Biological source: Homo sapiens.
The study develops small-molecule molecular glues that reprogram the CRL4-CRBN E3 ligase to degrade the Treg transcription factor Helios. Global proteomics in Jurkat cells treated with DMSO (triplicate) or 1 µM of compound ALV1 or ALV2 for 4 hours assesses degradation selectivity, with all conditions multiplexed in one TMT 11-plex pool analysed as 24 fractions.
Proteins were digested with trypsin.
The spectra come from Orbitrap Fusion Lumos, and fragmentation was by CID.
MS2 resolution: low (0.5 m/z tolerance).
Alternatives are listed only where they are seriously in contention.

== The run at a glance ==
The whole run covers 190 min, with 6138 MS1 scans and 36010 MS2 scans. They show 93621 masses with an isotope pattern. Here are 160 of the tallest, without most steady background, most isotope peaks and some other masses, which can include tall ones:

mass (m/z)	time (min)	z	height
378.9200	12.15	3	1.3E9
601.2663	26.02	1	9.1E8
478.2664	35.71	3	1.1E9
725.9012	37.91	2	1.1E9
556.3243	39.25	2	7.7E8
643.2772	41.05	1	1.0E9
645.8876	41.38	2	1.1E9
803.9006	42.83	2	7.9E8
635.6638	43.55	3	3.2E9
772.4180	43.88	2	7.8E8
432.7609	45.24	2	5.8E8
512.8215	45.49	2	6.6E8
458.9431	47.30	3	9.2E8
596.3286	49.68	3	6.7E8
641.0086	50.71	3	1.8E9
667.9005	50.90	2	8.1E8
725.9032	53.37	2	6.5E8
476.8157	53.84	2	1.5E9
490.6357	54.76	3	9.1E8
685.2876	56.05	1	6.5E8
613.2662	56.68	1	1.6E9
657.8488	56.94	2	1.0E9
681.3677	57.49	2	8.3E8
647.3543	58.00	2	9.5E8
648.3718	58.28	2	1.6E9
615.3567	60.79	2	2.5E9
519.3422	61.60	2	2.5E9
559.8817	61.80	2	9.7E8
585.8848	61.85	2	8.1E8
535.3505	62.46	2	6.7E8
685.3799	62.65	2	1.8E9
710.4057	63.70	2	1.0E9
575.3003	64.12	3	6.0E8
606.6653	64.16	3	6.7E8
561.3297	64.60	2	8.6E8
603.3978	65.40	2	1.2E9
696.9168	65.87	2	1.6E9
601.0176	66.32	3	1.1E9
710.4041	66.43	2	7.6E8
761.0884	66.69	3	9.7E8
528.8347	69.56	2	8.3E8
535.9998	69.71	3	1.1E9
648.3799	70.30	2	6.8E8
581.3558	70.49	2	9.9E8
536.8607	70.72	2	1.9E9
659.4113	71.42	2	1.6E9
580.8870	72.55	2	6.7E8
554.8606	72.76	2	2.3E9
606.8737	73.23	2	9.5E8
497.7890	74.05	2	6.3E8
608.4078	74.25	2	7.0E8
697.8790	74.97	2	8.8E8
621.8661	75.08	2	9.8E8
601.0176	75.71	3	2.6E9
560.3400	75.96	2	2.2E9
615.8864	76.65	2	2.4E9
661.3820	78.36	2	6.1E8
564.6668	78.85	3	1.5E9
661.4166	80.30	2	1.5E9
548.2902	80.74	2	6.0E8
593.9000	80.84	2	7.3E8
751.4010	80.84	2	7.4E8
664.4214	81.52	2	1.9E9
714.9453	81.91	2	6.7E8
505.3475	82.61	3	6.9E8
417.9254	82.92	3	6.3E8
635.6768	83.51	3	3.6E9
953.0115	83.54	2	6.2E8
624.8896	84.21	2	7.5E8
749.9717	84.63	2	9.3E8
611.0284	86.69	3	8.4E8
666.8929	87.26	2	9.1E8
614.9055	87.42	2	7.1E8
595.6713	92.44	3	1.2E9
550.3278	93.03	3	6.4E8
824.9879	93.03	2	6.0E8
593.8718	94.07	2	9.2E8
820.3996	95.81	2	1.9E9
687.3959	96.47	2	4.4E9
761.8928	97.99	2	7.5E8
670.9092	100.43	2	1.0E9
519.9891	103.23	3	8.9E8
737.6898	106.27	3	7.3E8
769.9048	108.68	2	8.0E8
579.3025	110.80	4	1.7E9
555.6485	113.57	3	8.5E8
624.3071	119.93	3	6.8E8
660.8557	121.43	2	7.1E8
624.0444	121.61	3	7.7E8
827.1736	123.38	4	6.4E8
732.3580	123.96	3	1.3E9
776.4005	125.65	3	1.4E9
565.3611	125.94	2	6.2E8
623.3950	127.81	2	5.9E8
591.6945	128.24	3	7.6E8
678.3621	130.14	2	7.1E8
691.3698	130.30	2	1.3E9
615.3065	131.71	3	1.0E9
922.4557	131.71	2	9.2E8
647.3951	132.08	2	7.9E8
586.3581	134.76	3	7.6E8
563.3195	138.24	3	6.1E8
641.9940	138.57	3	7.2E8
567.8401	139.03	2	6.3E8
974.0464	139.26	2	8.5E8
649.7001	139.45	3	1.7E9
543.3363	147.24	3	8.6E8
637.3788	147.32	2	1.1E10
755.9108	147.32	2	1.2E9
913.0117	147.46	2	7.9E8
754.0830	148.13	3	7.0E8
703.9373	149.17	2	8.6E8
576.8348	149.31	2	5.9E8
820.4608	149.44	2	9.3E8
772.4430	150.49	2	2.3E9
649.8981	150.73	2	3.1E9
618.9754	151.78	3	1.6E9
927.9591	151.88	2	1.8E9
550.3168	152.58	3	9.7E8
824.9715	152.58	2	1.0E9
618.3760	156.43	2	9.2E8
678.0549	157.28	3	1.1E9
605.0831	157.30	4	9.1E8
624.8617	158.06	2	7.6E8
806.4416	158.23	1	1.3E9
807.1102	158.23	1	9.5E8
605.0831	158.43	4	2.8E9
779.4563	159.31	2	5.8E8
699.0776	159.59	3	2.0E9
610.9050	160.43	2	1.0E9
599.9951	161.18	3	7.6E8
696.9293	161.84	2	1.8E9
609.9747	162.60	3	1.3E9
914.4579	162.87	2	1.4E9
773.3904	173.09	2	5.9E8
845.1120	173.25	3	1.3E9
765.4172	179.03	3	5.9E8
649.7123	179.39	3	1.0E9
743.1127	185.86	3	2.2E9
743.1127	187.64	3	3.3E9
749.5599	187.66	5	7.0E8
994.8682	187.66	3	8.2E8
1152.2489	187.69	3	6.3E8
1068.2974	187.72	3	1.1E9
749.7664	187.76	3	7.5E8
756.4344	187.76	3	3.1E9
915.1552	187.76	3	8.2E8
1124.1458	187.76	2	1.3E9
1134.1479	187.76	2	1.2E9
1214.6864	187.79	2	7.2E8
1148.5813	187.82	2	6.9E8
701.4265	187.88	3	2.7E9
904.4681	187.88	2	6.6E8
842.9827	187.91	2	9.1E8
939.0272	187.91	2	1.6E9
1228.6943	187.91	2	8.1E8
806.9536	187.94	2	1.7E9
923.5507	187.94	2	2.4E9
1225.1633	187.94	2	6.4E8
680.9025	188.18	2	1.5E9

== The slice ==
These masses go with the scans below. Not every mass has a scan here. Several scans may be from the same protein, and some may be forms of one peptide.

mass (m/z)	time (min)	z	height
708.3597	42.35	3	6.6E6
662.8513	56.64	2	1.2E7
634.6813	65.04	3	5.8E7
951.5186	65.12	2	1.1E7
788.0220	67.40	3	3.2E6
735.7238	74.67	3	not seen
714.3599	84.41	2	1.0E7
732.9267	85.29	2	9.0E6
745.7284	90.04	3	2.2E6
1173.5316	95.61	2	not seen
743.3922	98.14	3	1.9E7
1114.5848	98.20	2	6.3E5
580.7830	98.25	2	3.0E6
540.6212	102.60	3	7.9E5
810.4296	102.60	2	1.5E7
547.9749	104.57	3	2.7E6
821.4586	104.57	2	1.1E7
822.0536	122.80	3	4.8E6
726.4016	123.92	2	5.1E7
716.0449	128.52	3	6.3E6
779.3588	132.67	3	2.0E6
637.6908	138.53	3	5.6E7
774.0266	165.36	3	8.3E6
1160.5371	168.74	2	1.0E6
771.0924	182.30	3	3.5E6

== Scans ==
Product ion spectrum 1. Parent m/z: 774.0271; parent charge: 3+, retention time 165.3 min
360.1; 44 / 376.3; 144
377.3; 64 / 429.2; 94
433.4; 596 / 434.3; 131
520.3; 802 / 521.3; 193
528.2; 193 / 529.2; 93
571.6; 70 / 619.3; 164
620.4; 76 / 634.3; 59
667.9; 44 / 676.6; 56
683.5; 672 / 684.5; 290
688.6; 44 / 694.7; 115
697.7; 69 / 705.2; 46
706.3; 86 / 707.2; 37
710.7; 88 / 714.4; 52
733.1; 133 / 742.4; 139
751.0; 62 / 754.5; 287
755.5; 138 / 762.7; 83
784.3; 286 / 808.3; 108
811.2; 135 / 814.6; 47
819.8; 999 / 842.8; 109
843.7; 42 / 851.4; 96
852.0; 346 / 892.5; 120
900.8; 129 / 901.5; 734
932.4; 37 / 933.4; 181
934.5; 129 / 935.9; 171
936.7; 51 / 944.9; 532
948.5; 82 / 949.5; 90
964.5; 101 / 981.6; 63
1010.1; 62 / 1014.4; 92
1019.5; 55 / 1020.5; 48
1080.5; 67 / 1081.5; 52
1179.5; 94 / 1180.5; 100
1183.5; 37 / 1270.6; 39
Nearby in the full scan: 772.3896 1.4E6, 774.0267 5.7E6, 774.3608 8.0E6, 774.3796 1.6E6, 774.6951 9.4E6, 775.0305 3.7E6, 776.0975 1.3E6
Peak assignments:
- 376.3: y1 +K[TMT6plex]
- 433.4: y2 +G
- 520.3: y3 +S
- 683.5: y4 +Y
- 754.5: y5 +A
- 981.6: y7 +NL
- 694.7: y10^2 +M[Oxidation]VC[Carbamidomethyl]
- 751.0: y11^2 +L
- 808.3: y12^2 +N
- 851.4: y13^2 +S
- 360.1: b3 +[Acetyl]-MEG
- 619.3: b5 +C[Carbamidomethyl]V
- 706.3: b6 +S
- 933.4: b8 +NL
- 1080.5: b9 +M[Oxidation]
- 1179.5: b10 +V
- 784.3: b13^2 +C[Carbamidomethyl]NL
- 819.8: b14^2 +A
- 900.8: b15^2 or y14^2
- 434.3: y2+i
- 521.3: y3+i
- 620.4: b5+i
- 684.5: y4+i
- 707.2: b6+i
- 755.5: y5+i
- 934.5: b8+i
- 1081.5: b9+i
Best candidate: [Acetyl]-MEGC[Carbamidomethyl]VSNLM[Oxidation]VC[Carbamidomethyl]NLAYSGK[TMT6plex] - 98%
From: 26S proteasome non-ATPase regulatory subunit 10 (PSMD10, O75832)

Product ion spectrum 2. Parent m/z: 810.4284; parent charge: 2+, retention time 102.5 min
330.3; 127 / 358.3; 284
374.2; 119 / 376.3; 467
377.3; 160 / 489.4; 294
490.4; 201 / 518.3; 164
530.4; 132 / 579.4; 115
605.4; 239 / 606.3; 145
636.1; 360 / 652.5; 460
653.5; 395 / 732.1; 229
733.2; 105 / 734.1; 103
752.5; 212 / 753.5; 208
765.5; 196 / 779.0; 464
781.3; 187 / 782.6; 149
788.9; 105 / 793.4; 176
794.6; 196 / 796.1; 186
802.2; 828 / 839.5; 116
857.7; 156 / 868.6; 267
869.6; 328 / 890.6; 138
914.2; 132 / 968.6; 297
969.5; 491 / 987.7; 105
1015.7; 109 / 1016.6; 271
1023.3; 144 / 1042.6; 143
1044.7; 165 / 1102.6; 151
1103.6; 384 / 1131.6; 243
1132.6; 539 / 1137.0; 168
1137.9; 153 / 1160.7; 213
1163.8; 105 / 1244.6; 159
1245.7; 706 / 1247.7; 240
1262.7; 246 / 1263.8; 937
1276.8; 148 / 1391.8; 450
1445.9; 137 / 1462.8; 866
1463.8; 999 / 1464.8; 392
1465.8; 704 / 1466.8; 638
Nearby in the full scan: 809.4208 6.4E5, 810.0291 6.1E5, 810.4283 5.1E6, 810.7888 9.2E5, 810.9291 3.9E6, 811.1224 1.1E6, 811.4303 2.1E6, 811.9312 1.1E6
Peak assignments:
- 376.3: y1 +K[TMT6plex]
- 489.4: y2 +L
- 652.5: y3 +Y
- 868.6: y5 +SE
- 1015.7: y6 +F
- 1102.6: y7 +S
- 1262.7: y8 +C[Carbamidomethyl]
- 358.3: b1 +[TMT6plex]-Q
- 518.3: b2 +C[Carbamidomethyl]
- 605.4: b3 +S
- 752.5: b4 +F
- 839.5: b5 +S
- 968.6: b6 +E
- 1131.6: b7 +Y
- 1244.6: b8 +L
- 1245.7: y8-NH3
- 330.3: a1
- 377.3: y1+i
Best candidate: [TMT6plex]-QC[Carbamidomethyl]SFSEYLK[TMT6plex] - 99%
From: Rab proteins geranylgeranyltransferase component A 2 (CHML, P26374)

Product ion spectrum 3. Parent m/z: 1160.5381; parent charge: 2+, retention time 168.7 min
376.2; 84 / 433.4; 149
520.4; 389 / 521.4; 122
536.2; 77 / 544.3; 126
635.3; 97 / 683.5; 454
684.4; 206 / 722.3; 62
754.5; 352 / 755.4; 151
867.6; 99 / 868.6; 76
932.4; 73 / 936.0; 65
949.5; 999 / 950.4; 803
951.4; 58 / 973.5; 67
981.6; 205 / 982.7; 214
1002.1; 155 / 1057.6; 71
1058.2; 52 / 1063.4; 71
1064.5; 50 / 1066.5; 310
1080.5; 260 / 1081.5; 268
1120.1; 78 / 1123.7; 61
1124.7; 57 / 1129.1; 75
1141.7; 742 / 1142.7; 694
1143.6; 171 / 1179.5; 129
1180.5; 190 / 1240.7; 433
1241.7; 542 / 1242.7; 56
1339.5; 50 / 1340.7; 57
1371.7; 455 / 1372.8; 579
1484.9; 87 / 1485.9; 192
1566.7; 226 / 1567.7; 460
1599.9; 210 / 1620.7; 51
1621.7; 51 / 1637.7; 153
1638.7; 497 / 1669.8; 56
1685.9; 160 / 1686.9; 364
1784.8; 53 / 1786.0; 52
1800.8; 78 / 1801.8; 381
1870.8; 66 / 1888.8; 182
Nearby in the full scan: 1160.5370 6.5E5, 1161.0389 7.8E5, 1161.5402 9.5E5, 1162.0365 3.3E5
Same neutral mass as scan 1, at another charge, but 3 min later. A modification may sit on another residue here, which would move the fragments between the two sites. Recurring here: that scan's b9, b10, y2, y3, y4, y5 and y7.
Peak assignments:
- 433.4: y2 +GK[TMT6plex]
- 520.4: y3 +S
- 683.5: y4 +Y
- 754.5: y5 +A
- 867.6: y6 +L
- 981.6: y7 +N
- 1141.7: y8 +C[Carbamidomethyl]
- 1240.7: y9 +V
- 1371.7: y10 +M
- 1484.9: y11 +L
- 1685.9: y13 +SN
- 536.2: b4
- 635.3: b5 +V
- 722.3: b6 +S
- 949.5: b8 +NL
- 1080.5: b9 +M
- 1179.5: b10 +V
- 1339.5: b11 +C[Carbamidomethyl]
- 1566.7: b13 +NL
- 1637.7: b14 +A
- 1800.8: b15 +Y
- 1123.7: y8-H2O
- 932.4: b8-NH3
- 1063.4: b9-NH3
- 1620.7: b14-NH3
- 1870.8: b16-NH3
- 376.2: b3 or y1
- 521.4: y3+i
- 684.4: y4+i
- 755.4: y5+i
- 1064.5: b9-NH3+i
- 1621.7: b14-NH3+i
Best candidate: [Acetyl]-M[Oxidation]EGC[Carbamidomethyl]VSNLMVC[Carbamidomethyl]NLAYSGK[TMT6plex] - 99%
From: 26S proteasome non-ATPase regulatory subunit 10 (PSMD10, O75832)

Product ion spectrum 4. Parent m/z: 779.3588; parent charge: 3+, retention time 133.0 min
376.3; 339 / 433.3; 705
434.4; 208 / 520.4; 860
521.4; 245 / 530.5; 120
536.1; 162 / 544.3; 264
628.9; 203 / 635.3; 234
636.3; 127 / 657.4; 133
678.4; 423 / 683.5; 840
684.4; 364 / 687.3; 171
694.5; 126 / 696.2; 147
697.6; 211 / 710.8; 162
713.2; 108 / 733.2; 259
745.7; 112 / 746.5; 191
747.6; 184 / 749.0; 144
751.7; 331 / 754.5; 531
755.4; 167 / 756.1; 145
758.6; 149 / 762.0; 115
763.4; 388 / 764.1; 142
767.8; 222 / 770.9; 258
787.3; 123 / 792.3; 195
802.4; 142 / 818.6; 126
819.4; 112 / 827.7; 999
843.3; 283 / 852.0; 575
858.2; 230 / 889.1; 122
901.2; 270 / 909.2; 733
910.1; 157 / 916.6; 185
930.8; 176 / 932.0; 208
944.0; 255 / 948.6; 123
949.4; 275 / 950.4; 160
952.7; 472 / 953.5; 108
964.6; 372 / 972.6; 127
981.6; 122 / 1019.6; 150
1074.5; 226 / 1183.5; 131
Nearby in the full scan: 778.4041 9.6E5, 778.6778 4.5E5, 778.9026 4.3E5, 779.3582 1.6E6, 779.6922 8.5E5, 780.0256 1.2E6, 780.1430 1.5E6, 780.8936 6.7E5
Compared with scan 3, this peptide measures about 15.99 Da heavier. Recurring here: scan 3's b4, b5, b8, y2, y3, y4, y5 and y7.
Peak assignments:
- 376.3: y1 +K[TMT6plex]
- 433.3: y2 +G
- 520.4: y3 +S
- 683.5: y4 +Y
- 754.5: y5 +A
- 981.6: y7 +NL
- 694.5: y10^2 +M[Oxidation]VC[Carbamidomethyl]
- 901.2: y14^2
- 536.1: b4
- 635.3: b5 +V
- 949.4: b8 +SNL
- 678.4: b11^2 +M[Oxidation]VC[Carbamidomethyl]
- 792.3: b13^2 +NL
- 827.7: b14^2 +A
- 909.2: b15^2 +Y
- 952.7: b16^2 +S
- 434.4: y2+i
- 521.4: y3+i
- 636.3: b5+i
- 684.4: y4+i
- 755.4: y5+i
- 950.4: b8+i
Best candidate: [Acetyl]-M[Oxidation]EGC[Carbamidomethyl]VSNLM[Oxidation]VC[Carbamidomethyl]NLAYSGK[TMT6plex] - 99%
From: 26S proteasome non-ATPase regulatory subunit 10 (PSMD10, O75832)

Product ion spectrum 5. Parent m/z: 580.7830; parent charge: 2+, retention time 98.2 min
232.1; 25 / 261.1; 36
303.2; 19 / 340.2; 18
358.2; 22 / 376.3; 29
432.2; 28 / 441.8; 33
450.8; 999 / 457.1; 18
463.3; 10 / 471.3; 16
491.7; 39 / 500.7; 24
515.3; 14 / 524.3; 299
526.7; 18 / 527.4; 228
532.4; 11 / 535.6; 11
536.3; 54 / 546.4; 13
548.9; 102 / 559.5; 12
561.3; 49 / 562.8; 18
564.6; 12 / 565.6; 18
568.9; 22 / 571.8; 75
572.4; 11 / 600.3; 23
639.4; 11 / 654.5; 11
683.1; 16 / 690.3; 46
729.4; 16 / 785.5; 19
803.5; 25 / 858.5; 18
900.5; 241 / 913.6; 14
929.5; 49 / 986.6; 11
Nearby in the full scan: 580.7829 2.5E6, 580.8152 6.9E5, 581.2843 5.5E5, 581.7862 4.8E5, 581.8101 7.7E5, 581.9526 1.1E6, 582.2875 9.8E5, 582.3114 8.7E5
Peak assignments:
- 232.1: y2 +GR
- 432.2: y4 +EA
- 561.3: y5 +E
- 690.3: y6 +E
- 803.5: y7 +L
- 900.5: y8 +P
- 450.8: y8^2
- 524.3: y9^2 +F
- 261.1: b2 +[Acetyl]-AF
- 358.2: b3 +P
- 600.3: b5 +LE
- 858.5: b7 +EE
- 929.5: b8 +A
- 441.8: y8-H2O^2
- 571.8: parent-H2O^2
Best candidate: [Acetyl]-AFPLEEEAGR - 99%
From: Isoform 3 of Cytoplasmic polyadenylation element-binding protein 1 (CPEB1, Q9BZB8-3)

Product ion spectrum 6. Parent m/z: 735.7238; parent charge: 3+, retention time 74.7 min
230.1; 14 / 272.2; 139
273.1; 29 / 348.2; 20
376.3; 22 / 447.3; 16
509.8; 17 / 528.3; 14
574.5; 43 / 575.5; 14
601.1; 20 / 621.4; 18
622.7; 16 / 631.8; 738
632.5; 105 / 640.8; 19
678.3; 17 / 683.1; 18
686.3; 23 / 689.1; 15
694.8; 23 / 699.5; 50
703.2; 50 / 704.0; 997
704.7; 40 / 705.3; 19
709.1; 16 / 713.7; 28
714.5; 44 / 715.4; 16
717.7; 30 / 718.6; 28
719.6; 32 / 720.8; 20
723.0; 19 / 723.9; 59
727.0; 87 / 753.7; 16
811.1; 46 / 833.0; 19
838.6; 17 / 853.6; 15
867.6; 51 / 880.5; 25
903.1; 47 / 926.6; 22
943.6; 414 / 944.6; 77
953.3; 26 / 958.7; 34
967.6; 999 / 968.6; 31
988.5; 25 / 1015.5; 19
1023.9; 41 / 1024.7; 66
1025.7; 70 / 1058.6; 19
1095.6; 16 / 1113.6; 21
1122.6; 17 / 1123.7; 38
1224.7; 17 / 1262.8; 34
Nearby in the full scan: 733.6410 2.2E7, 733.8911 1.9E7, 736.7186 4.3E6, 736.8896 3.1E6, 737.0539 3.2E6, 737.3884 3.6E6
Peak assignments:
- 272.2: y2 +PR
- 699.5: y6
- 943.6: y8 +PF
- 1058.6: y9 +D
- 880.5: y13^2
- 574.5: b6^2
- 1262.8: b7 +D
- 631.8: b7^2
- 811.1: b10^2 +PFN
- 867.6: b11^2 +I
- 903.1: b12^2 +A
- 967.6: b13^2 +E
- 926.6: y8-NH3
- 958.7: b13-H2O^2
- 944.6: y8+i
Best candidate: [TMT6plex]-SESQK[TMT6plex]EDPFNIAEPR - 99%
From: Zinc finger protein 281 (ZNF281, Q9Y2X9)

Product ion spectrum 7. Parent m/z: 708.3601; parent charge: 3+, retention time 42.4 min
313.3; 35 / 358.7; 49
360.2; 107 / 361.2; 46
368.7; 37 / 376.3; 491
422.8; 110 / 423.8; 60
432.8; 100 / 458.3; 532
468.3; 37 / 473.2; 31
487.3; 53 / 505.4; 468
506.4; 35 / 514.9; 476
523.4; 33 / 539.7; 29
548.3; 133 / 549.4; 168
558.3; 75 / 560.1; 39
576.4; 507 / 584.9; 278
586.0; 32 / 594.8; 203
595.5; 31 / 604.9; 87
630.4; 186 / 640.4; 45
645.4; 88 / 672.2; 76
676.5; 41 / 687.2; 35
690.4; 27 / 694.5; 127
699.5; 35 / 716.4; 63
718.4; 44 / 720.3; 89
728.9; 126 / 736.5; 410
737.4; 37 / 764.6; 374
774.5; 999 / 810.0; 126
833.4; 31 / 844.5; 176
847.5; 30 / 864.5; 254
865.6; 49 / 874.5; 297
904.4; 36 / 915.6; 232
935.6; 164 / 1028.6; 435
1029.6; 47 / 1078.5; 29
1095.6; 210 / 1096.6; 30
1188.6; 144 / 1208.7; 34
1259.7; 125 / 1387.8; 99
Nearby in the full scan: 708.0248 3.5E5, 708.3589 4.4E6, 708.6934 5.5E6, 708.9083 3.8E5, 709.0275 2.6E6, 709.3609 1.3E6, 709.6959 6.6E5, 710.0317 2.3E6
Peak assignments:
- 376.3: y1 +K[TMT6plex]
- 505.4: y2 +E
- 576.4: y3 +A
- 736.5: y4 +C[Carbamidomethyl]
- 368.7: y4^2
- 864.5: y5 +Q
- 432.8: y5^2
- 935.6: y6 +A
- 468.3: y6^2
- 1095.6: y7 +C[Carbamidomethyl]
- 548.3: y7^2
- 1208.7: y8 +L
- 604.9: y8^2
- 640.4: y9^2 +A
- 645.4: b4
- 716.4: b5 +A
- 844.5: b6 +Q
- 422.8: b6^2
- 915.6: b7 +A
- 458.3: b7^2
- 1028.6: b8 +L
- 514.9: b8^2
- 1188.6: b9 +C[Carbamidomethyl]
- 594.8: b9^2
- 1259.7: b10 +A
- 630.4: b10^2
- 1387.8: b11 +Q
- 694.5: b11^2
- 774.5: b12^2 +C[Carbamidomethyl]
- 810.0: b13^2 +A
- 874.5: b14^2 +E
- 487.3: y2-H2O
- 718.4: y4-H2O
- 847.5: y5-NH3
- 699.5: b5-NH3
- 506.4: y2+i
- 737.4: y4+i
- 1029.6: b8+i
- 1096.6: y7+i
Best candidate: [TMT6plex]-ADTQAQALC[Carbamidomethyl]AQC[Carbamidomethyl]AEK[TMT6plex] - 99%
From: Ras and Rab interactor 3 (RIN3, Q8TB24)

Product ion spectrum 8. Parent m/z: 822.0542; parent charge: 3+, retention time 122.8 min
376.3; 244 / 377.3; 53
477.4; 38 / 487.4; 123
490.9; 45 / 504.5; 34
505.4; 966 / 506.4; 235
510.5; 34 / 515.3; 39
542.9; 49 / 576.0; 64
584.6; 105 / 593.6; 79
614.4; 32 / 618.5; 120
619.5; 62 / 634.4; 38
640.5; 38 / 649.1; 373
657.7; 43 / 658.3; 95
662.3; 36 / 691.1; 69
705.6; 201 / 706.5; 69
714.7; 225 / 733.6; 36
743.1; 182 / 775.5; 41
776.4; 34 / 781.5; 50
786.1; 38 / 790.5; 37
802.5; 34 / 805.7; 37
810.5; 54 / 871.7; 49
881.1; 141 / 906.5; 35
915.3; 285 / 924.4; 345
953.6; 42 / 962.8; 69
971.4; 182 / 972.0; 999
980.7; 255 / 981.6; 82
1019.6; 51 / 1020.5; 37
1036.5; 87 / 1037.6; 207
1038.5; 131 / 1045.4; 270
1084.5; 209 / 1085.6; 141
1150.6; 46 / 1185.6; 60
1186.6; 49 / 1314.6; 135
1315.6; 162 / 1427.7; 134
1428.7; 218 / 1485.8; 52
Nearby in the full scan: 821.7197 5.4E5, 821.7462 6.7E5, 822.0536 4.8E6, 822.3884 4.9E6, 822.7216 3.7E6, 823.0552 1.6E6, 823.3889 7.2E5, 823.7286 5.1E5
Peak assignments:
- 376.3: y1 +K[TMT6plex]
- 505.4: y2 +E
- 618.5: y3 +I
- 705.6: y4 +S
- 490.9: y6^2 +C[Carbamidomethyl]D
- 1037.6: y7 +G
- 1150.6: y8 +L
- 576.0: y8^2
- 640.5: y9^2 +E
- 691.1: y10^2 +T
- 487.4: b2 +[TMT6plex]-QE
- 634.4: b3 +F
- 781.5: b4 +M[Oxidation]
- 953.6: b6 +DG
- 1084.5: b7 +M
- 1185.6: b8 +T
- 1314.6: b9 +E
- 1427.7: b10 +L
- 714.7: b10^2
- 743.1: b11^2 +G
- 924.4: b14^2 +C[Carbamidomethyl]DS
- 802.5: y5-H2O
- 1019.6: y7-H2O
- 584.6: b8-H2O^2
- 649.1: b9-H2O^2
- 377.3: y1+i
- 506.4: y2+i
- 619.5: y3+i
- 706.5: y4+i
- 1038.5: y7+i
- 1085.6: b7+i
- 1186.6: b8+i
Best candidate: [TMT6plex]-QEFM[Oxidation]DGMTELGC[Carbamidomethyl]DSIEK[TMT6plex] - 98%
From: DCN1-like protein 1 (DCUN1D1, Q96GG9)

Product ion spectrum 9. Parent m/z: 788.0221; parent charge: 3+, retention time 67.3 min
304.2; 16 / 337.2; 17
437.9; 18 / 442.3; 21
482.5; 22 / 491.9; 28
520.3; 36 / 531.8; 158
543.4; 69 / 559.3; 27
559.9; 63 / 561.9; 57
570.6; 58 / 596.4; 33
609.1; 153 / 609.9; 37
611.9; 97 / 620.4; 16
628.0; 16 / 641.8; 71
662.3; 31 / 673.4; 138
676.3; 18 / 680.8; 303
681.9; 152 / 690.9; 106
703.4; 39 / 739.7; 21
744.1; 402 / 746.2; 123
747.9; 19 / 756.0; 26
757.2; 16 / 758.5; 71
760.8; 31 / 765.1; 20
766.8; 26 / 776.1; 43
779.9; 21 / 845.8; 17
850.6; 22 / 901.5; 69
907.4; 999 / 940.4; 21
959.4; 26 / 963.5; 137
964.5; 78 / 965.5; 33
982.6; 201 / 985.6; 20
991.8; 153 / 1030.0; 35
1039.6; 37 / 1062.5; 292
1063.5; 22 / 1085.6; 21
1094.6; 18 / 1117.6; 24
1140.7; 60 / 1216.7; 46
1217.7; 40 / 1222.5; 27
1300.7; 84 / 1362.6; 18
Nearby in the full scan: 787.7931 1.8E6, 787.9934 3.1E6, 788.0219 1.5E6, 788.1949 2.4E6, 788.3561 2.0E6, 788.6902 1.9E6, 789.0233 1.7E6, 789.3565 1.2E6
Peak assignments:
- 304.2: y2 +ER
- 543.4: y5 +PAA
- 703.4: y6 +C[Carbamidomethyl]
- 1062.5: y9 +PDM[Oxidation]
- 531.8: y9^2
- 1222.5: y10 +C[Carbamidomethyl]
- 611.9: y10^2
- 662.3: y11^2 +T
- 690.9: y12^2 +G
- 673.4: b4
- 982.6: b7 +LPV
- 1039.6: b8 +G
- 1140.7: b9 +T
- 1300.7: b10 +C[Carbamidomethyl]
- 1030.0: b17^2
- 779.9: y14-H2O^2
- 561.9: b9-H2O^2
- 641.8: b10-H2O^2
- 985.6: b16-H2O^2
- 1085.6: b18-H2O^2
- 758.5: a5
- 1063.5: y9+i
Best candidate: [TMT6plex]-PGC[Carbamidomethyl]ELPVGTC[Carbamidomethyl]PDM[Oxidation]C[Carbamidomethyl]PAAER - 99%
From: SAC3 domain-containing protein 1 (SAC3D1, A6NKF1)

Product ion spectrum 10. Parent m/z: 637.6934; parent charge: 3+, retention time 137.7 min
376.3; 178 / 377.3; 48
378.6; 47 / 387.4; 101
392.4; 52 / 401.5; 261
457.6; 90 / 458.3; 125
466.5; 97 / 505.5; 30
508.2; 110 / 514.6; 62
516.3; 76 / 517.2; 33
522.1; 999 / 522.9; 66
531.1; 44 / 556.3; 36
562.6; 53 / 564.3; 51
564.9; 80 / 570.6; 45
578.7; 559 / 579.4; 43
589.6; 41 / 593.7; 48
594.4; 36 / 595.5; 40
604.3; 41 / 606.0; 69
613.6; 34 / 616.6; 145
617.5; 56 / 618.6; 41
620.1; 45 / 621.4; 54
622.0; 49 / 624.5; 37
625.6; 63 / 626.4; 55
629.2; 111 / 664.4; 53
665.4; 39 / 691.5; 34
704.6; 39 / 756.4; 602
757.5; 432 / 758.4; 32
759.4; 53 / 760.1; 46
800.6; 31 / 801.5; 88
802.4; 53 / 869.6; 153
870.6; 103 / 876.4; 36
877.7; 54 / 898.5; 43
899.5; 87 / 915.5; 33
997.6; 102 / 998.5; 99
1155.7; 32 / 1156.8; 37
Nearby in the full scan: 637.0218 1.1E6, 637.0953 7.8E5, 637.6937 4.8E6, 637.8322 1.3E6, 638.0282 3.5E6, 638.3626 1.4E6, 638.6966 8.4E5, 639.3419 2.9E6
Peak assignments:
- 756.4: y6
- 869.6: y7 +I
- 997.6: y8 +Q
- 624.5: y10^2 +HL
- 664.4: b4
- 801.5: b5 +H
- 401.5: b5^2
- 522.1: b7^2 +LQ
- 1155.7: b8 +I
- 578.7: b8^2
- 802.4: b5+i
- 870.6: y7+i
Best candidate: [TMT6plex]-IFSSHLQIPQLQDR - 99%
From: Centrosomal protein of 295 kDa (CEP295, Q9C0D2)

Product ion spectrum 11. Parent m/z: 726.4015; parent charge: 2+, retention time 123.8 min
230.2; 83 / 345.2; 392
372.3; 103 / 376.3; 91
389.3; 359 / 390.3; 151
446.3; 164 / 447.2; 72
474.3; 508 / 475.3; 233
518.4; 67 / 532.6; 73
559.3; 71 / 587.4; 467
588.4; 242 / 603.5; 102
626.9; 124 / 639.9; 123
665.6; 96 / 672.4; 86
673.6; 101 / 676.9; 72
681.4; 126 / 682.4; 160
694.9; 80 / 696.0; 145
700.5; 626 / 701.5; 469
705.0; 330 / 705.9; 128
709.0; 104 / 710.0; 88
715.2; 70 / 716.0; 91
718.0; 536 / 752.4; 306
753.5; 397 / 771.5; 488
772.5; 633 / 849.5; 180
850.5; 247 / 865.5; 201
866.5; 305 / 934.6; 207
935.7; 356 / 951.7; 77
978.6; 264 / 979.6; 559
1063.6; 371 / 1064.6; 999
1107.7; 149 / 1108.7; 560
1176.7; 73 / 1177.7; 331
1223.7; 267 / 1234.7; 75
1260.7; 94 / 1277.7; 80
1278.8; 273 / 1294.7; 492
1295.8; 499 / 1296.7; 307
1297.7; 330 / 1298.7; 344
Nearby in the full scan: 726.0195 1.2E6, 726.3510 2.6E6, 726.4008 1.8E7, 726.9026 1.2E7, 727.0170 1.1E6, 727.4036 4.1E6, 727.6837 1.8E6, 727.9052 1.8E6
Peak assignments:
- 389.3: y3 +LTR
- 518.4: y4 +E
- 681.4: y5 +Y
- 752.4: y6 +A
- 865.5: y7 +I
- 978.6: y8 +L
- 1107.7: y9 +E
- 345.2: b1 +[TMT6plex]-D
- 474.3: b2 +E
- 587.4: b3 +L
- 700.5: b4 +I
- 771.5: b5 +A
- 934.6: b6 +Y
- 1063.6: b7 +E
- 1176.7: b8 +L
- 1277.7: b9 +T
- 372.3: y3-NH3
- 682.4: b4-H2O
- 753.5: b5-H2O
- 446.3: a2
- 559.3: a3
- 672.4: a4
- 588.4: b3+i
Best candidate: [TMT6plex]-DELIAYELTR - 99%
From: Ubiquitin carboxyl-terminal hydrolase 13 (USP13, Q92995)

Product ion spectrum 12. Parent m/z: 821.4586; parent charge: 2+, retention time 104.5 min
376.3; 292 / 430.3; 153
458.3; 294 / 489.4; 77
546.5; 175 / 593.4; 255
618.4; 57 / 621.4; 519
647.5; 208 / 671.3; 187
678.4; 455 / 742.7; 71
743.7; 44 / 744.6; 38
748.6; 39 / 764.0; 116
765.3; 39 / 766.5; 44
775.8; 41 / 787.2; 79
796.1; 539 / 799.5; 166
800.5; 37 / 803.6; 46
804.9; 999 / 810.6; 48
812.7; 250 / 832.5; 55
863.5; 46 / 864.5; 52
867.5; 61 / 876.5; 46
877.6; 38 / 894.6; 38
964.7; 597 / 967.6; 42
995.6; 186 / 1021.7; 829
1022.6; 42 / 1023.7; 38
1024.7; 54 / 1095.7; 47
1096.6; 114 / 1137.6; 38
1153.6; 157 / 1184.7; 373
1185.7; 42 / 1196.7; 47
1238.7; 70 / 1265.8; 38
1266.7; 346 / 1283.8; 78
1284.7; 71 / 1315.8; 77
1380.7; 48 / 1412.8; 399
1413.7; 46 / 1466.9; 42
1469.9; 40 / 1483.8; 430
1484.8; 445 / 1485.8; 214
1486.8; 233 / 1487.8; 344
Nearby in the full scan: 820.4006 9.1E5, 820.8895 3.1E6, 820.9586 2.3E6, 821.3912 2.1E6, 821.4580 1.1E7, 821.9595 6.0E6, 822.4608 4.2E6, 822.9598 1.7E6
Peak assignments:
- 376.3: y1 +K[TMT6plex]
- 489.4: y2 +L
- 546.5: y3 +G
- 647.5: y4 +T
- 810.6: y5 +Y
- 867.5: y6 +G
- 964.7: y7 +P
- 1021.7: y8 +G
- 1184.7: y9 +Y
- 1315.8: y10 +M
- 458.3: b2 +[TMT6plex]-PM
- 621.4: b3 +Y
- 678.4: b4 +G
- 832.5: b6 +PG
- 995.6: b7 +Y
- 1096.6: b8 +T
- 1153.6: b9 +G
- 1266.7: b10 +L
- 430.3: a2
- 593.4: a3
- 967.6: a7
- 1238.7: a10
- 812.7: parent-H2O^2
- 1022.6: y8+i
- 1185.7: y9+i
Best candidate: [TMT6plex]-PMYGPGYTGLK[TMT6plex] - 99%
From: Ubiquitin carboxyl-terminal hydrolase 13 (USP13, Q92995)

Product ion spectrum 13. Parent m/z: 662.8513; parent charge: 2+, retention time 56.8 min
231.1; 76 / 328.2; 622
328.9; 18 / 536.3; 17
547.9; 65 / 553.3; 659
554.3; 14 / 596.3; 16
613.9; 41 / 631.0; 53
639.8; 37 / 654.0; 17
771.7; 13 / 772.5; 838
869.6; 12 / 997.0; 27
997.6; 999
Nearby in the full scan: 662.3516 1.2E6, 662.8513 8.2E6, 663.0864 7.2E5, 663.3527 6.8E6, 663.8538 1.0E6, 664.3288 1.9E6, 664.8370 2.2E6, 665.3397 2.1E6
Peak assignments:
- 231.1: y2 +PD
- 328.2: y3 +P
- 553.3: y5 +PQ
- 772.5: b6
- 869.6: b7 +P
- 997.6: b8 +Q
- 536.3: y5-NH3
- 554.3: y5+i
Best candidate: [TMT6plex]-AVESGVPQPPD - 90%
From: BRCA2 and CDKN1A-interacting protein (BCCIP, Q9P287)

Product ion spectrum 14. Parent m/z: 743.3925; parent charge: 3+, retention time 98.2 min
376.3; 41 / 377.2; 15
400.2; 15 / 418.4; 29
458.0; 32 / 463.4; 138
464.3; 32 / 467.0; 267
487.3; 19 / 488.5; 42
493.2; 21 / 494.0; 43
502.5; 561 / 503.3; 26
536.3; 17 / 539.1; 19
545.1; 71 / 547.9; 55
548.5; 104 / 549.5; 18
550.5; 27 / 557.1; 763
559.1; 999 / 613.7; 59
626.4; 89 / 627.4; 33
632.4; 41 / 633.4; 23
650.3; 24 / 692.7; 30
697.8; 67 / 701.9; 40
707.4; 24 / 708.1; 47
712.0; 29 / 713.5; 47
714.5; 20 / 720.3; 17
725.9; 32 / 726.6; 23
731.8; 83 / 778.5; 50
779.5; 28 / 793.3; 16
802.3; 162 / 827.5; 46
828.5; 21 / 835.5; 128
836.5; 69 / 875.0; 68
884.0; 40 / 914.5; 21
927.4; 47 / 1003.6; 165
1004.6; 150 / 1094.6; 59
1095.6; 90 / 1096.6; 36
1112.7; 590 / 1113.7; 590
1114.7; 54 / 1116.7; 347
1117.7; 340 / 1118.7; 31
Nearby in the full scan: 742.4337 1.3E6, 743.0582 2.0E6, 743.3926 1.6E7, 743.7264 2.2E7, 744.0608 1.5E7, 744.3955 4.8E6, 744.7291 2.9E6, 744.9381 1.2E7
Peak assignments:
- 376.3: y1 +K[TMT6plex]
- 463.4: y2 +S
- 626.4: y3 +Y
- 713.5: y4 +S
- 827.5: y5 +N
- 1112.7: y8 +PTS
- 557.1: y8^2
- 725.9: y12^2
- 707.4: b4
- 778.5: b5 +A
- 835.5: b6 +G
- 467.0: b7^2 +P
- 1003.6: b8 +A
- 502.5: b8^2
- 1116.7: b9 +I
- 559.1: b9^2
- 802.3: b14^2
- 1094.6: y8-H2O
- 1095.6: y8-NH3
- 627.4: y3+i
- 714.5: y4+i
- 779.5: b5+i
- 828.5: y5+i
- 836.5: b6+i
- 1096.6: y8-NH3+i
Best candidate: [TMT6plex]-FSDQAGPAIPTSNSYSK[TMT6plex] - 99%
From: Isoform 13 of Serine/threonine-protein kinase MARK2 (MARK2, Q7KZI7-13)

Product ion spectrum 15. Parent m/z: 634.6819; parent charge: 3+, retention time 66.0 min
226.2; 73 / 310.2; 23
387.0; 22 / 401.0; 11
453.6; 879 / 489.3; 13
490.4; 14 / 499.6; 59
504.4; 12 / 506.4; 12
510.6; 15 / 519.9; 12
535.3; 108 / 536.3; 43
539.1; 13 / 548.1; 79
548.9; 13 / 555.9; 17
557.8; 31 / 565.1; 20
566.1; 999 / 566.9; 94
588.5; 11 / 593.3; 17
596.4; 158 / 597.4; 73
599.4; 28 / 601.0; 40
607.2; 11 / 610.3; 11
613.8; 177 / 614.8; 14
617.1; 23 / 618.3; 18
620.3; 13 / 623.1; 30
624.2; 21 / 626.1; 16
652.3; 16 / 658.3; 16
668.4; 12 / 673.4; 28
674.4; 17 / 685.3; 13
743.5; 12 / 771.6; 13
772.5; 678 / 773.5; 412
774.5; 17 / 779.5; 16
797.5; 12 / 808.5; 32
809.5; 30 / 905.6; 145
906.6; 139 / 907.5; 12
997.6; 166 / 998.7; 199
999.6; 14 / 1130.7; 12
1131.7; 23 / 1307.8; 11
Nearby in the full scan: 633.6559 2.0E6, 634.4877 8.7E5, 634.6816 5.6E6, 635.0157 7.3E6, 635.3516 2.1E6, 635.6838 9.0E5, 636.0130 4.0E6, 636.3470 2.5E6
Relative to scan 13, this peptide measures about 577.34 Da heavier. Recurring here: that scan's b6 and b8. Moved by the same mass: scan 13's y2 to 808.5 (y7 here), y3 to 905.6 (y8 here), y5 to 1130.7 (y10 here).
Peak assignments:
- 596.4: y5
- 808.5: y7 +PD
- 905.6: y8 +P
- 453.6: y8^2
- 1130.7: y10 +PQ
- 566.1: y10^2
- 673.4: b5
- 772.5: b6 +V
- 387.0: b6^2
- 997.6: b8 +PQ
- 548.1: b9^2 +P
- 599.4: b4-NH3
- 597.4: y5+i
- 773.5: b6+i
Best candidate: [TMT6plex]-AVESGVPQPPDPPVQR - 90%
From: BRCA2 and CDKN1A-interacting protein (BCCIP, Q9P287)

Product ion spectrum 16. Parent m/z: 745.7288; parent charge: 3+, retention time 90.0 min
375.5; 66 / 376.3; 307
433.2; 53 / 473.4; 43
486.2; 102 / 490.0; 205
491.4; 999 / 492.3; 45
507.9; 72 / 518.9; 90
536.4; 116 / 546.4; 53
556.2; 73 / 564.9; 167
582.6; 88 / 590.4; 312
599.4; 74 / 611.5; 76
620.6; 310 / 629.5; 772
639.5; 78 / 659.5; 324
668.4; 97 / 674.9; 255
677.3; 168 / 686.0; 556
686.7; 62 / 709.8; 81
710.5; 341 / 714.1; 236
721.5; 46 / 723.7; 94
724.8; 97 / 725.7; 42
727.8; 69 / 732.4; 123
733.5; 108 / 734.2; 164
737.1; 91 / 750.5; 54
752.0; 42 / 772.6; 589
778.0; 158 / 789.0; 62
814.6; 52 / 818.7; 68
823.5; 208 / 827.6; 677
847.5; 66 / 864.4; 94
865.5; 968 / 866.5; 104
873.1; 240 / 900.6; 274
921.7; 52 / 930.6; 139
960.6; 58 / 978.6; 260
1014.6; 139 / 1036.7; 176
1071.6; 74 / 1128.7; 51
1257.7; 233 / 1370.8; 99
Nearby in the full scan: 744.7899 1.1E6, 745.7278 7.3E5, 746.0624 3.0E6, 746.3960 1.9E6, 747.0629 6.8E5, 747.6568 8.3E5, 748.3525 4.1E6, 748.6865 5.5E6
Peak assignments:
- 376.3: y1 +K[TMT6plex]
- 491.4: y2 +D
- 590.4: y3 +V
- 750.5: y4 +C[Carbamidomethyl]
- 865.5: y5 +D
- 433.2: y5^2
- 978.6: y6 +I
- 490.0: y6^2
- 611.5: y9^2 +GGE
- 668.4: y10^2 +N
- 789.0: y12^2 +IQ
- 546.4: b3 +[TMT6plex]-SQT
- 659.5: b4 +L
- 772.6: b5 +I
- 900.6: b6 +Q
- 1014.6: b7 +N
- 1071.6: b8 +G
- 536.4: b8^2
- 1128.7: b9 +G
- 564.9: b9^2
- 1257.7: b10 +E
- 629.5: b10^2
- 1370.8: b11 +I
- 686.0: b11^2
- 823.5: b13^2 +DC[Carbamidomethyl]
- 873.1: b14^2 +V
- 930.6: b15^2 +D
- 473.4: y2-H2O
- 847.5: y5-H2O
- 620.6: b10-H2O^2
- 814.6: b13-H2O^2
- 921.7: b15-H2O^2
- 732.4: y11^2 or y4-H2O
- 492.3: y2+i
- 866.5: y5+i
Best candidate: [TMT6plex]-SQTLIQNGGEIDC[Carbamidomethyl]VDK[TMT6plex] - 99%
From: Serine/threonine-protein phosphatase 6 regulatory ankyrin repeat subunit B (ANKRD44, Q8N8A2)

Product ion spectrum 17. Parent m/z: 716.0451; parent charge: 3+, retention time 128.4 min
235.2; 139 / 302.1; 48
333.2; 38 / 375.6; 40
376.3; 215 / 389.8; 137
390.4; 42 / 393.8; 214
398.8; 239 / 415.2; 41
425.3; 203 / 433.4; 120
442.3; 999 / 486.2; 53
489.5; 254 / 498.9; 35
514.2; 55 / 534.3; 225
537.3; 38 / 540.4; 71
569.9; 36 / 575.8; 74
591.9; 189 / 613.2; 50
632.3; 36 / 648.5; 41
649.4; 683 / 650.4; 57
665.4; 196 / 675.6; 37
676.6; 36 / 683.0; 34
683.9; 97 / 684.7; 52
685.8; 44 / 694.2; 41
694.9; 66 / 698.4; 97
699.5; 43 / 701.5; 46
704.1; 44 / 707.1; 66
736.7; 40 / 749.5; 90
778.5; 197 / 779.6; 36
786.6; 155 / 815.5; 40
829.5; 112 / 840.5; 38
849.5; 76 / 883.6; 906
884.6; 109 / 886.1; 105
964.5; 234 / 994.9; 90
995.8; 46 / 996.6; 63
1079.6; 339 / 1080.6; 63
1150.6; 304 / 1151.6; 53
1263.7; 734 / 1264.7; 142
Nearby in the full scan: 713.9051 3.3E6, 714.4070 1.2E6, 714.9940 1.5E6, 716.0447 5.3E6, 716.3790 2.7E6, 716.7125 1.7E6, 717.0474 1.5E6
Peak assignments:
- 376.3: y1 +K[TMT6plex]
- 489.5: y2 +I
- 649.4: y3 +C[Carbamidomethyl]
- 786.6: y4 +H
- 393.8: y4^2
- 883.6: y5 +P
- 442.3: y5^2
- 996.6: y6 +L
- 498.9: y6^2
- 534.3: y7^2 +A
- 591.9: y8^2 +D
- 390.4: b1 +[TMT6plex]-C[Carbamidomethyl]
- 537.3: b2 +F
- 665.4: b3 +Q
- 778.5: b4 +L
- 389.8: b4^2
- 849.5: b5 +A
- 425.3: b5^2
- 964.5: b6 +D
- 1079.6: b7 +D
- 540.4: b7^2
- 1150.6: b8 +A
- 575.8: b8^2
- 1263.7: b9 +L
- 749.5: b11^2 +PH
- 829.5: b12^2 +C[Carbamidomethyl]
- 886.1: b13^2 +I
- 433.4: y9^3 or y5-H2O^2
- 650.4: y3+i
- 779.6: b4+i
- 884.6: y5+i
- 1080.6: b7+i
- 1151.6: b8+i
- 1264.7: b9+i
Best candidate: [TMT6plex]-C[Carbamidomethyl]FQLADDALPHC[Carbamidomethyl]IK[TMT6plex] - 99%
From: Ras and Rab interactor 3 (RIN3, Q8TB24)

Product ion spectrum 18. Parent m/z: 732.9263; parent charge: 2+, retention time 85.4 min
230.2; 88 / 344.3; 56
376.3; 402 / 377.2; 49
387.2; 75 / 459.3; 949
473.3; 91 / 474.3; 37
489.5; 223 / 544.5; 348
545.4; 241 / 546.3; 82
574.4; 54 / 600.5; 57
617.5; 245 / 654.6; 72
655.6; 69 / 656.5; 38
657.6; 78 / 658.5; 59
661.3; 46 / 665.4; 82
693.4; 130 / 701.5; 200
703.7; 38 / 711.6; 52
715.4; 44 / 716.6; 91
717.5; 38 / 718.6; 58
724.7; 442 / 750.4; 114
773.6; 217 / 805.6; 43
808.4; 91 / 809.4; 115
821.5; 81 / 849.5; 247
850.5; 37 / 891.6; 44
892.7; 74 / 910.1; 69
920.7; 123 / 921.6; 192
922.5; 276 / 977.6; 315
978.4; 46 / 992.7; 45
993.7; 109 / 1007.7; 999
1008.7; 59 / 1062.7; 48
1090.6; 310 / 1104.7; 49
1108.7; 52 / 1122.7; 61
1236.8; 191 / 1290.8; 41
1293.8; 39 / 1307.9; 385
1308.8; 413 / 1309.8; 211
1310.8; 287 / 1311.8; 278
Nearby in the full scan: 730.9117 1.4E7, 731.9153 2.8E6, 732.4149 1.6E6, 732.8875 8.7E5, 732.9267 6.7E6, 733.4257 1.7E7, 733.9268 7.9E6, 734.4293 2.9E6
Peak assignments:
- 376.3: y1 +K[TMT6plex]
- 544.5: y3 +PA
- 657.6: y4 +L
- 891.6: y6 +SF
- 992.7: y7 +T
- 344.3: b1 +[TMT6plex]-N
- 473.3: b2 +E
- 574.4: b3 +T
- 661.3: b4 +S
- 808.4: b5 +F
- 921.6: b6 +L
- 1104.7: y8-NH3
- 377.2: y1+i
- 474.3: b2+i
Best candidate: [TMT6plex]-NETSFLPAK[TMT6plex] - 90%
From: ATP-dependent DNA helicase DDX31 (DDX31, Q9H8H2)

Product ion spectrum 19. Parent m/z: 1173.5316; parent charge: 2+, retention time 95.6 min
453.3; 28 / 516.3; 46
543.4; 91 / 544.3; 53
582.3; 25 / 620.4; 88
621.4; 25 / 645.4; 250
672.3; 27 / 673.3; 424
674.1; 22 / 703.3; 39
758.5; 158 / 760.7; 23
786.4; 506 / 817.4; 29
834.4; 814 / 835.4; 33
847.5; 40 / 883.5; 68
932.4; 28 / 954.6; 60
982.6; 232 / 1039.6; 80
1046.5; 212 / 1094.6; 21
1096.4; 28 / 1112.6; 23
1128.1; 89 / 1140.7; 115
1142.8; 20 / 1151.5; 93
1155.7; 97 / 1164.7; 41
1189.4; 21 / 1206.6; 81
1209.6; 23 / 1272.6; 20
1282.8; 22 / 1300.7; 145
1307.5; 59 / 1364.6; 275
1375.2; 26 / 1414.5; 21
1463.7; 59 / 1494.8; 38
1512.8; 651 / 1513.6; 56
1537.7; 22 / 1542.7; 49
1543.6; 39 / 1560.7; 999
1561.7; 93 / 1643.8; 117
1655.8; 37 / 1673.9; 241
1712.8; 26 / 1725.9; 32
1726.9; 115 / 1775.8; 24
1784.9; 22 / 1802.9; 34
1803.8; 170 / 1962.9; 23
Relative to scan 9, this peptide measures about 16.00 Da lighter. Recurring here: scan 9's b4, b7, b8, b9, b10, y5 and y6. Shifted by that mass: scan 9's y9 to 1046.5, y10 to 1206.6.
Peak assignments:
- 543.4: y5
- 703.3: y6 +C[Carbamidomethyl]
- 834.4: y7 +M
- 1046.5: y9 +PD
- 1206.6: y10 +C[Carbamidomethyl]
- 1307.5: y11 +T
- 1364.6: y12 +G
- 1463.7: y13 +V
- 1560.7: y14 +P
- 1673.9: y15 +L
- 1802.9: y16 +E
- 1962.9: y17 +C[Carbamidomethyl]
- 673.3: b4
- 786.4: b5 +L
- 883.5: b6 +P
- 982.6: b7 +V
- 1039.6: b8 +G
- 1140.7: b9 +T
- 1300.7: b10 +C[Carbamidomethyl]
- 1512.8: b12 +PD
- 1643.8: b13 +M
- 1803.8: b14 +C[Carbamidomethyl]
- 817.4: y7-NH3
- 932.4: y8-NH3
- 1542.7: y14-H2O
- 1655.8: y15-H2O
- 1784.9: y16-H2O
- 1282.8: b10-H2O
- 1494.8: b12-H2O
- 516.3: a3
- 645.4: a4
- 758.5: a5
- 954.6: a7
- 1112.6: a9
- 1272.6: a10
- 1775.8: a14
- 1164.7: parent-H2O^2
- 835.4: y7+i
- 1513.6: b12+i
- 1561.7: y14+i
Best candidate: [TMT6plex]-PGC[Carbamidomethyl]ELPVGTC[Carbamidomethyl]PDMC[Carbamidomethyl]PAAER - 99%
From: SAC3 domain-containing protein 1 (SAC3D1, A6NKF1)

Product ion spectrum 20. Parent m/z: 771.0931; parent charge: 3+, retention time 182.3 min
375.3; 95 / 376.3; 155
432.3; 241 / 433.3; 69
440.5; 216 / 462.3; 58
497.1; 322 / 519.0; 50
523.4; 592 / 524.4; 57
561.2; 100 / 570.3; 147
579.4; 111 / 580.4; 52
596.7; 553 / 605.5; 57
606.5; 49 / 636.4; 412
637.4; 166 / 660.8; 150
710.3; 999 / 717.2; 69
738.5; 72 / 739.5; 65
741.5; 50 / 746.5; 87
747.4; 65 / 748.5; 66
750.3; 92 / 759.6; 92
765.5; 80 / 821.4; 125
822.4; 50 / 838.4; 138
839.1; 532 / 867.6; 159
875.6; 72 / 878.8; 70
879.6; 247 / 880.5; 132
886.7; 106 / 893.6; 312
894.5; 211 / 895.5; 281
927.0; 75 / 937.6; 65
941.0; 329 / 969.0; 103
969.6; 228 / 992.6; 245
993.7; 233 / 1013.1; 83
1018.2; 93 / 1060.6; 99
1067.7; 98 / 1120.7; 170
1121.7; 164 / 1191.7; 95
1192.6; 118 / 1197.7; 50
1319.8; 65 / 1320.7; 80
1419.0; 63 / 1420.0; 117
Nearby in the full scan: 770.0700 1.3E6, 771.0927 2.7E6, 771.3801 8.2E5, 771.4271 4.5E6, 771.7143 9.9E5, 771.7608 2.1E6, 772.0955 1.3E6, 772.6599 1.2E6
Peak assignments:
- 375.3: y3 +SLR
- 432.3: y4 +G
- 579.4: y5 +F
- 636.4: y6 +G
- 765.5: y7 +E
- 893.6: y8 +Q
- 717.2: y13^2
- 570.3: b4
- 879.6: b7 +PVL
- 440.5: b7^2
- 1419.0: b12
- 710.3: b12^2
- 838.4: b14^2 +QE
- 941.0: b16^2 +GF
- 969.0: b17^2 +G
- 875.6: y8-H2O
- 738.5: a6
- 497.1: y9^2 or b8^2
- 596.7: b10^2 or y11^2
- 660.8: b11^2 or y12^2
- 992.6: b8 or y9
- 1120.7: b9 or y10
- 1191.7: y11 or b10
- 433.3: y4+i
- 580.4: y5+i
- 637.4: y6+i
- 880.5: b7+i
- 894.5: y8+i
Best candidate: [TMT6plex]-GPADPVLLQAQVQEGFGSLR - 99%
From: SAC3 domain-containing protein 1 (SAC3D1, A6NKF1)

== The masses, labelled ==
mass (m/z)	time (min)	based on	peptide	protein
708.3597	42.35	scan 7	[TMT6plex]-ADTQAQALC[Carbamidomethyl]AQC[Carbamidomethyl]AEK[TMT6plex]	RIN3
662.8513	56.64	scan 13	[TMT6plex]-AVESGVPQPPD	BCCIP
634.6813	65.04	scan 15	[TMT6plex]-AVESGVPQPPDPPVQR	BCCIP
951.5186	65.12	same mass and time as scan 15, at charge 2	[TMT6plex]-AVESGVPQPPDPPVQR	BCCIP
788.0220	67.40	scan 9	[TMT6plex]-PGC[Carbamidomethyl]ELPVGTC[Carbamidomethyl]PDM[Oxidation]C[Carbamidomethyl]PAAER	SAC3D1
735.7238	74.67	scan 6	[TMT6plex]-SESQK[TMT6plex]EDPFNIAEPR	ZNF281
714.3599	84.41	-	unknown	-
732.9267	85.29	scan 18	[TMT6plex]-NETSFLPAK[TMT6plex]	DDX31
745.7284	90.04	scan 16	[TMT6plex]-SQTLIQNGGEIDC[Carbamidomethyl]VDK[TMT6plex]	ANKRD44
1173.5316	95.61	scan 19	[TMT6plex]-PGC[Carbamidomethyl]ELPVGTC[Carbamidomethyl]PDMC[Carbamidomethyl]PAAER	SAC3D1
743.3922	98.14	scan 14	[TMT6plex]-FSDQAGPAIPTSNSYSK[TMT6plex]	MARK2
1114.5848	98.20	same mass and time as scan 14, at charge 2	[TMT6plex]-FSDQAGPAIPTSNSYSK[TMT6plex]	MARK2
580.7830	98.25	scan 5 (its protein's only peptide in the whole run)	[Acetyl]-AFPLEEEAGR	CPEB1 (rests on one peptide)
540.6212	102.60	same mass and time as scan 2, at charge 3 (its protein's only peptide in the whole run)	[TMT6plex]-QC[Carbamidomethyl]SFSEYLK[TMT6plex]	CHML (rests on one peptide)
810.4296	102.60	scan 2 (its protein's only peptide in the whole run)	[TMT6plex]-QC[Carbamidomethyl]SFSEYLK[TMT6plex]	CHML (rests on one peptide)
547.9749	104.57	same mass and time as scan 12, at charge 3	[TMT6plex]-PMYGPGYTGLK[TMT6plex]	USP13
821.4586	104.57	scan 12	[TMT6plex]-PMYGPGYTGLK[TMT6plex]	USP13
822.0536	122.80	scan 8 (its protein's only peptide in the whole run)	[TMT6plex]-QEFM[Oxidation]DGMTELGC[Carbamidomethyl]DSIEK[TMT6plex]	DCUN1D1 (rests on one peptide)
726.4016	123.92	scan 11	[TMT6plex]-DELIAYELTR	USP13
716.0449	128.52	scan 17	[TMT6plex]-C[Carbamidomethyl]FQLADDALPHC[Carbamidomethyl]IK[TMT6plex]	RIN3
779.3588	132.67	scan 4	[Acetyl]-M[Oxidation]EGC[Carbamidomethyl]VSNLM[Oxidation]VC[Carbamidomethyl]NLAYSGK[TMT6plex]	PSMD10
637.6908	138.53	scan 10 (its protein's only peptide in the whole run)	[TMT6plex]-IFSSHLQIPQLQDR	CEP295 (rests on one peptide)
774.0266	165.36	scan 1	[Acetyl]-MEGC[Carbamidomethyl]VSNLM[Oxidation]VC[Carbamidomethyl]NLAYSGK[TMT6plex]	PSMD10
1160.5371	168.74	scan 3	[Acetyl]-M[Oxidation]EGC[Carbamidomethyl]VSNLMVC[Carbamidomethyl]NLAYSGK[TMT6plex]	PSMD10
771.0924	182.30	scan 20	[TMT6plex]-GPADPVLLQAQVQEGFGSLR	SAC3D1

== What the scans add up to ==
- Scans 7 and 17: 2 peptides of Ras and Rab interactor 3 (RIN3, Q8TB24). These scans cover residues 898-912 and 931-944 of its 985 residues.
- Scans 9, 19 and 20: 2 peptides of SAC3 domain-containing protein 1 (SAC3D1, A6NKF1). These scans cover residues 48-66 and 193-212 of its 404 residues.
- Scans 11 and 12: 2 peptides of Ubiquitin carboxyl-terminal hydrolase 13 (USP13, Q92995). These scans cover residues 329-339 and 512-521 of its 863 residues.
- Scans 13 and 15: 2 peptides of BRCA2 and CDKN1A-interacting protein (BCCIP, Q9P287). These scans cover residues 9-24 of its 314 residues.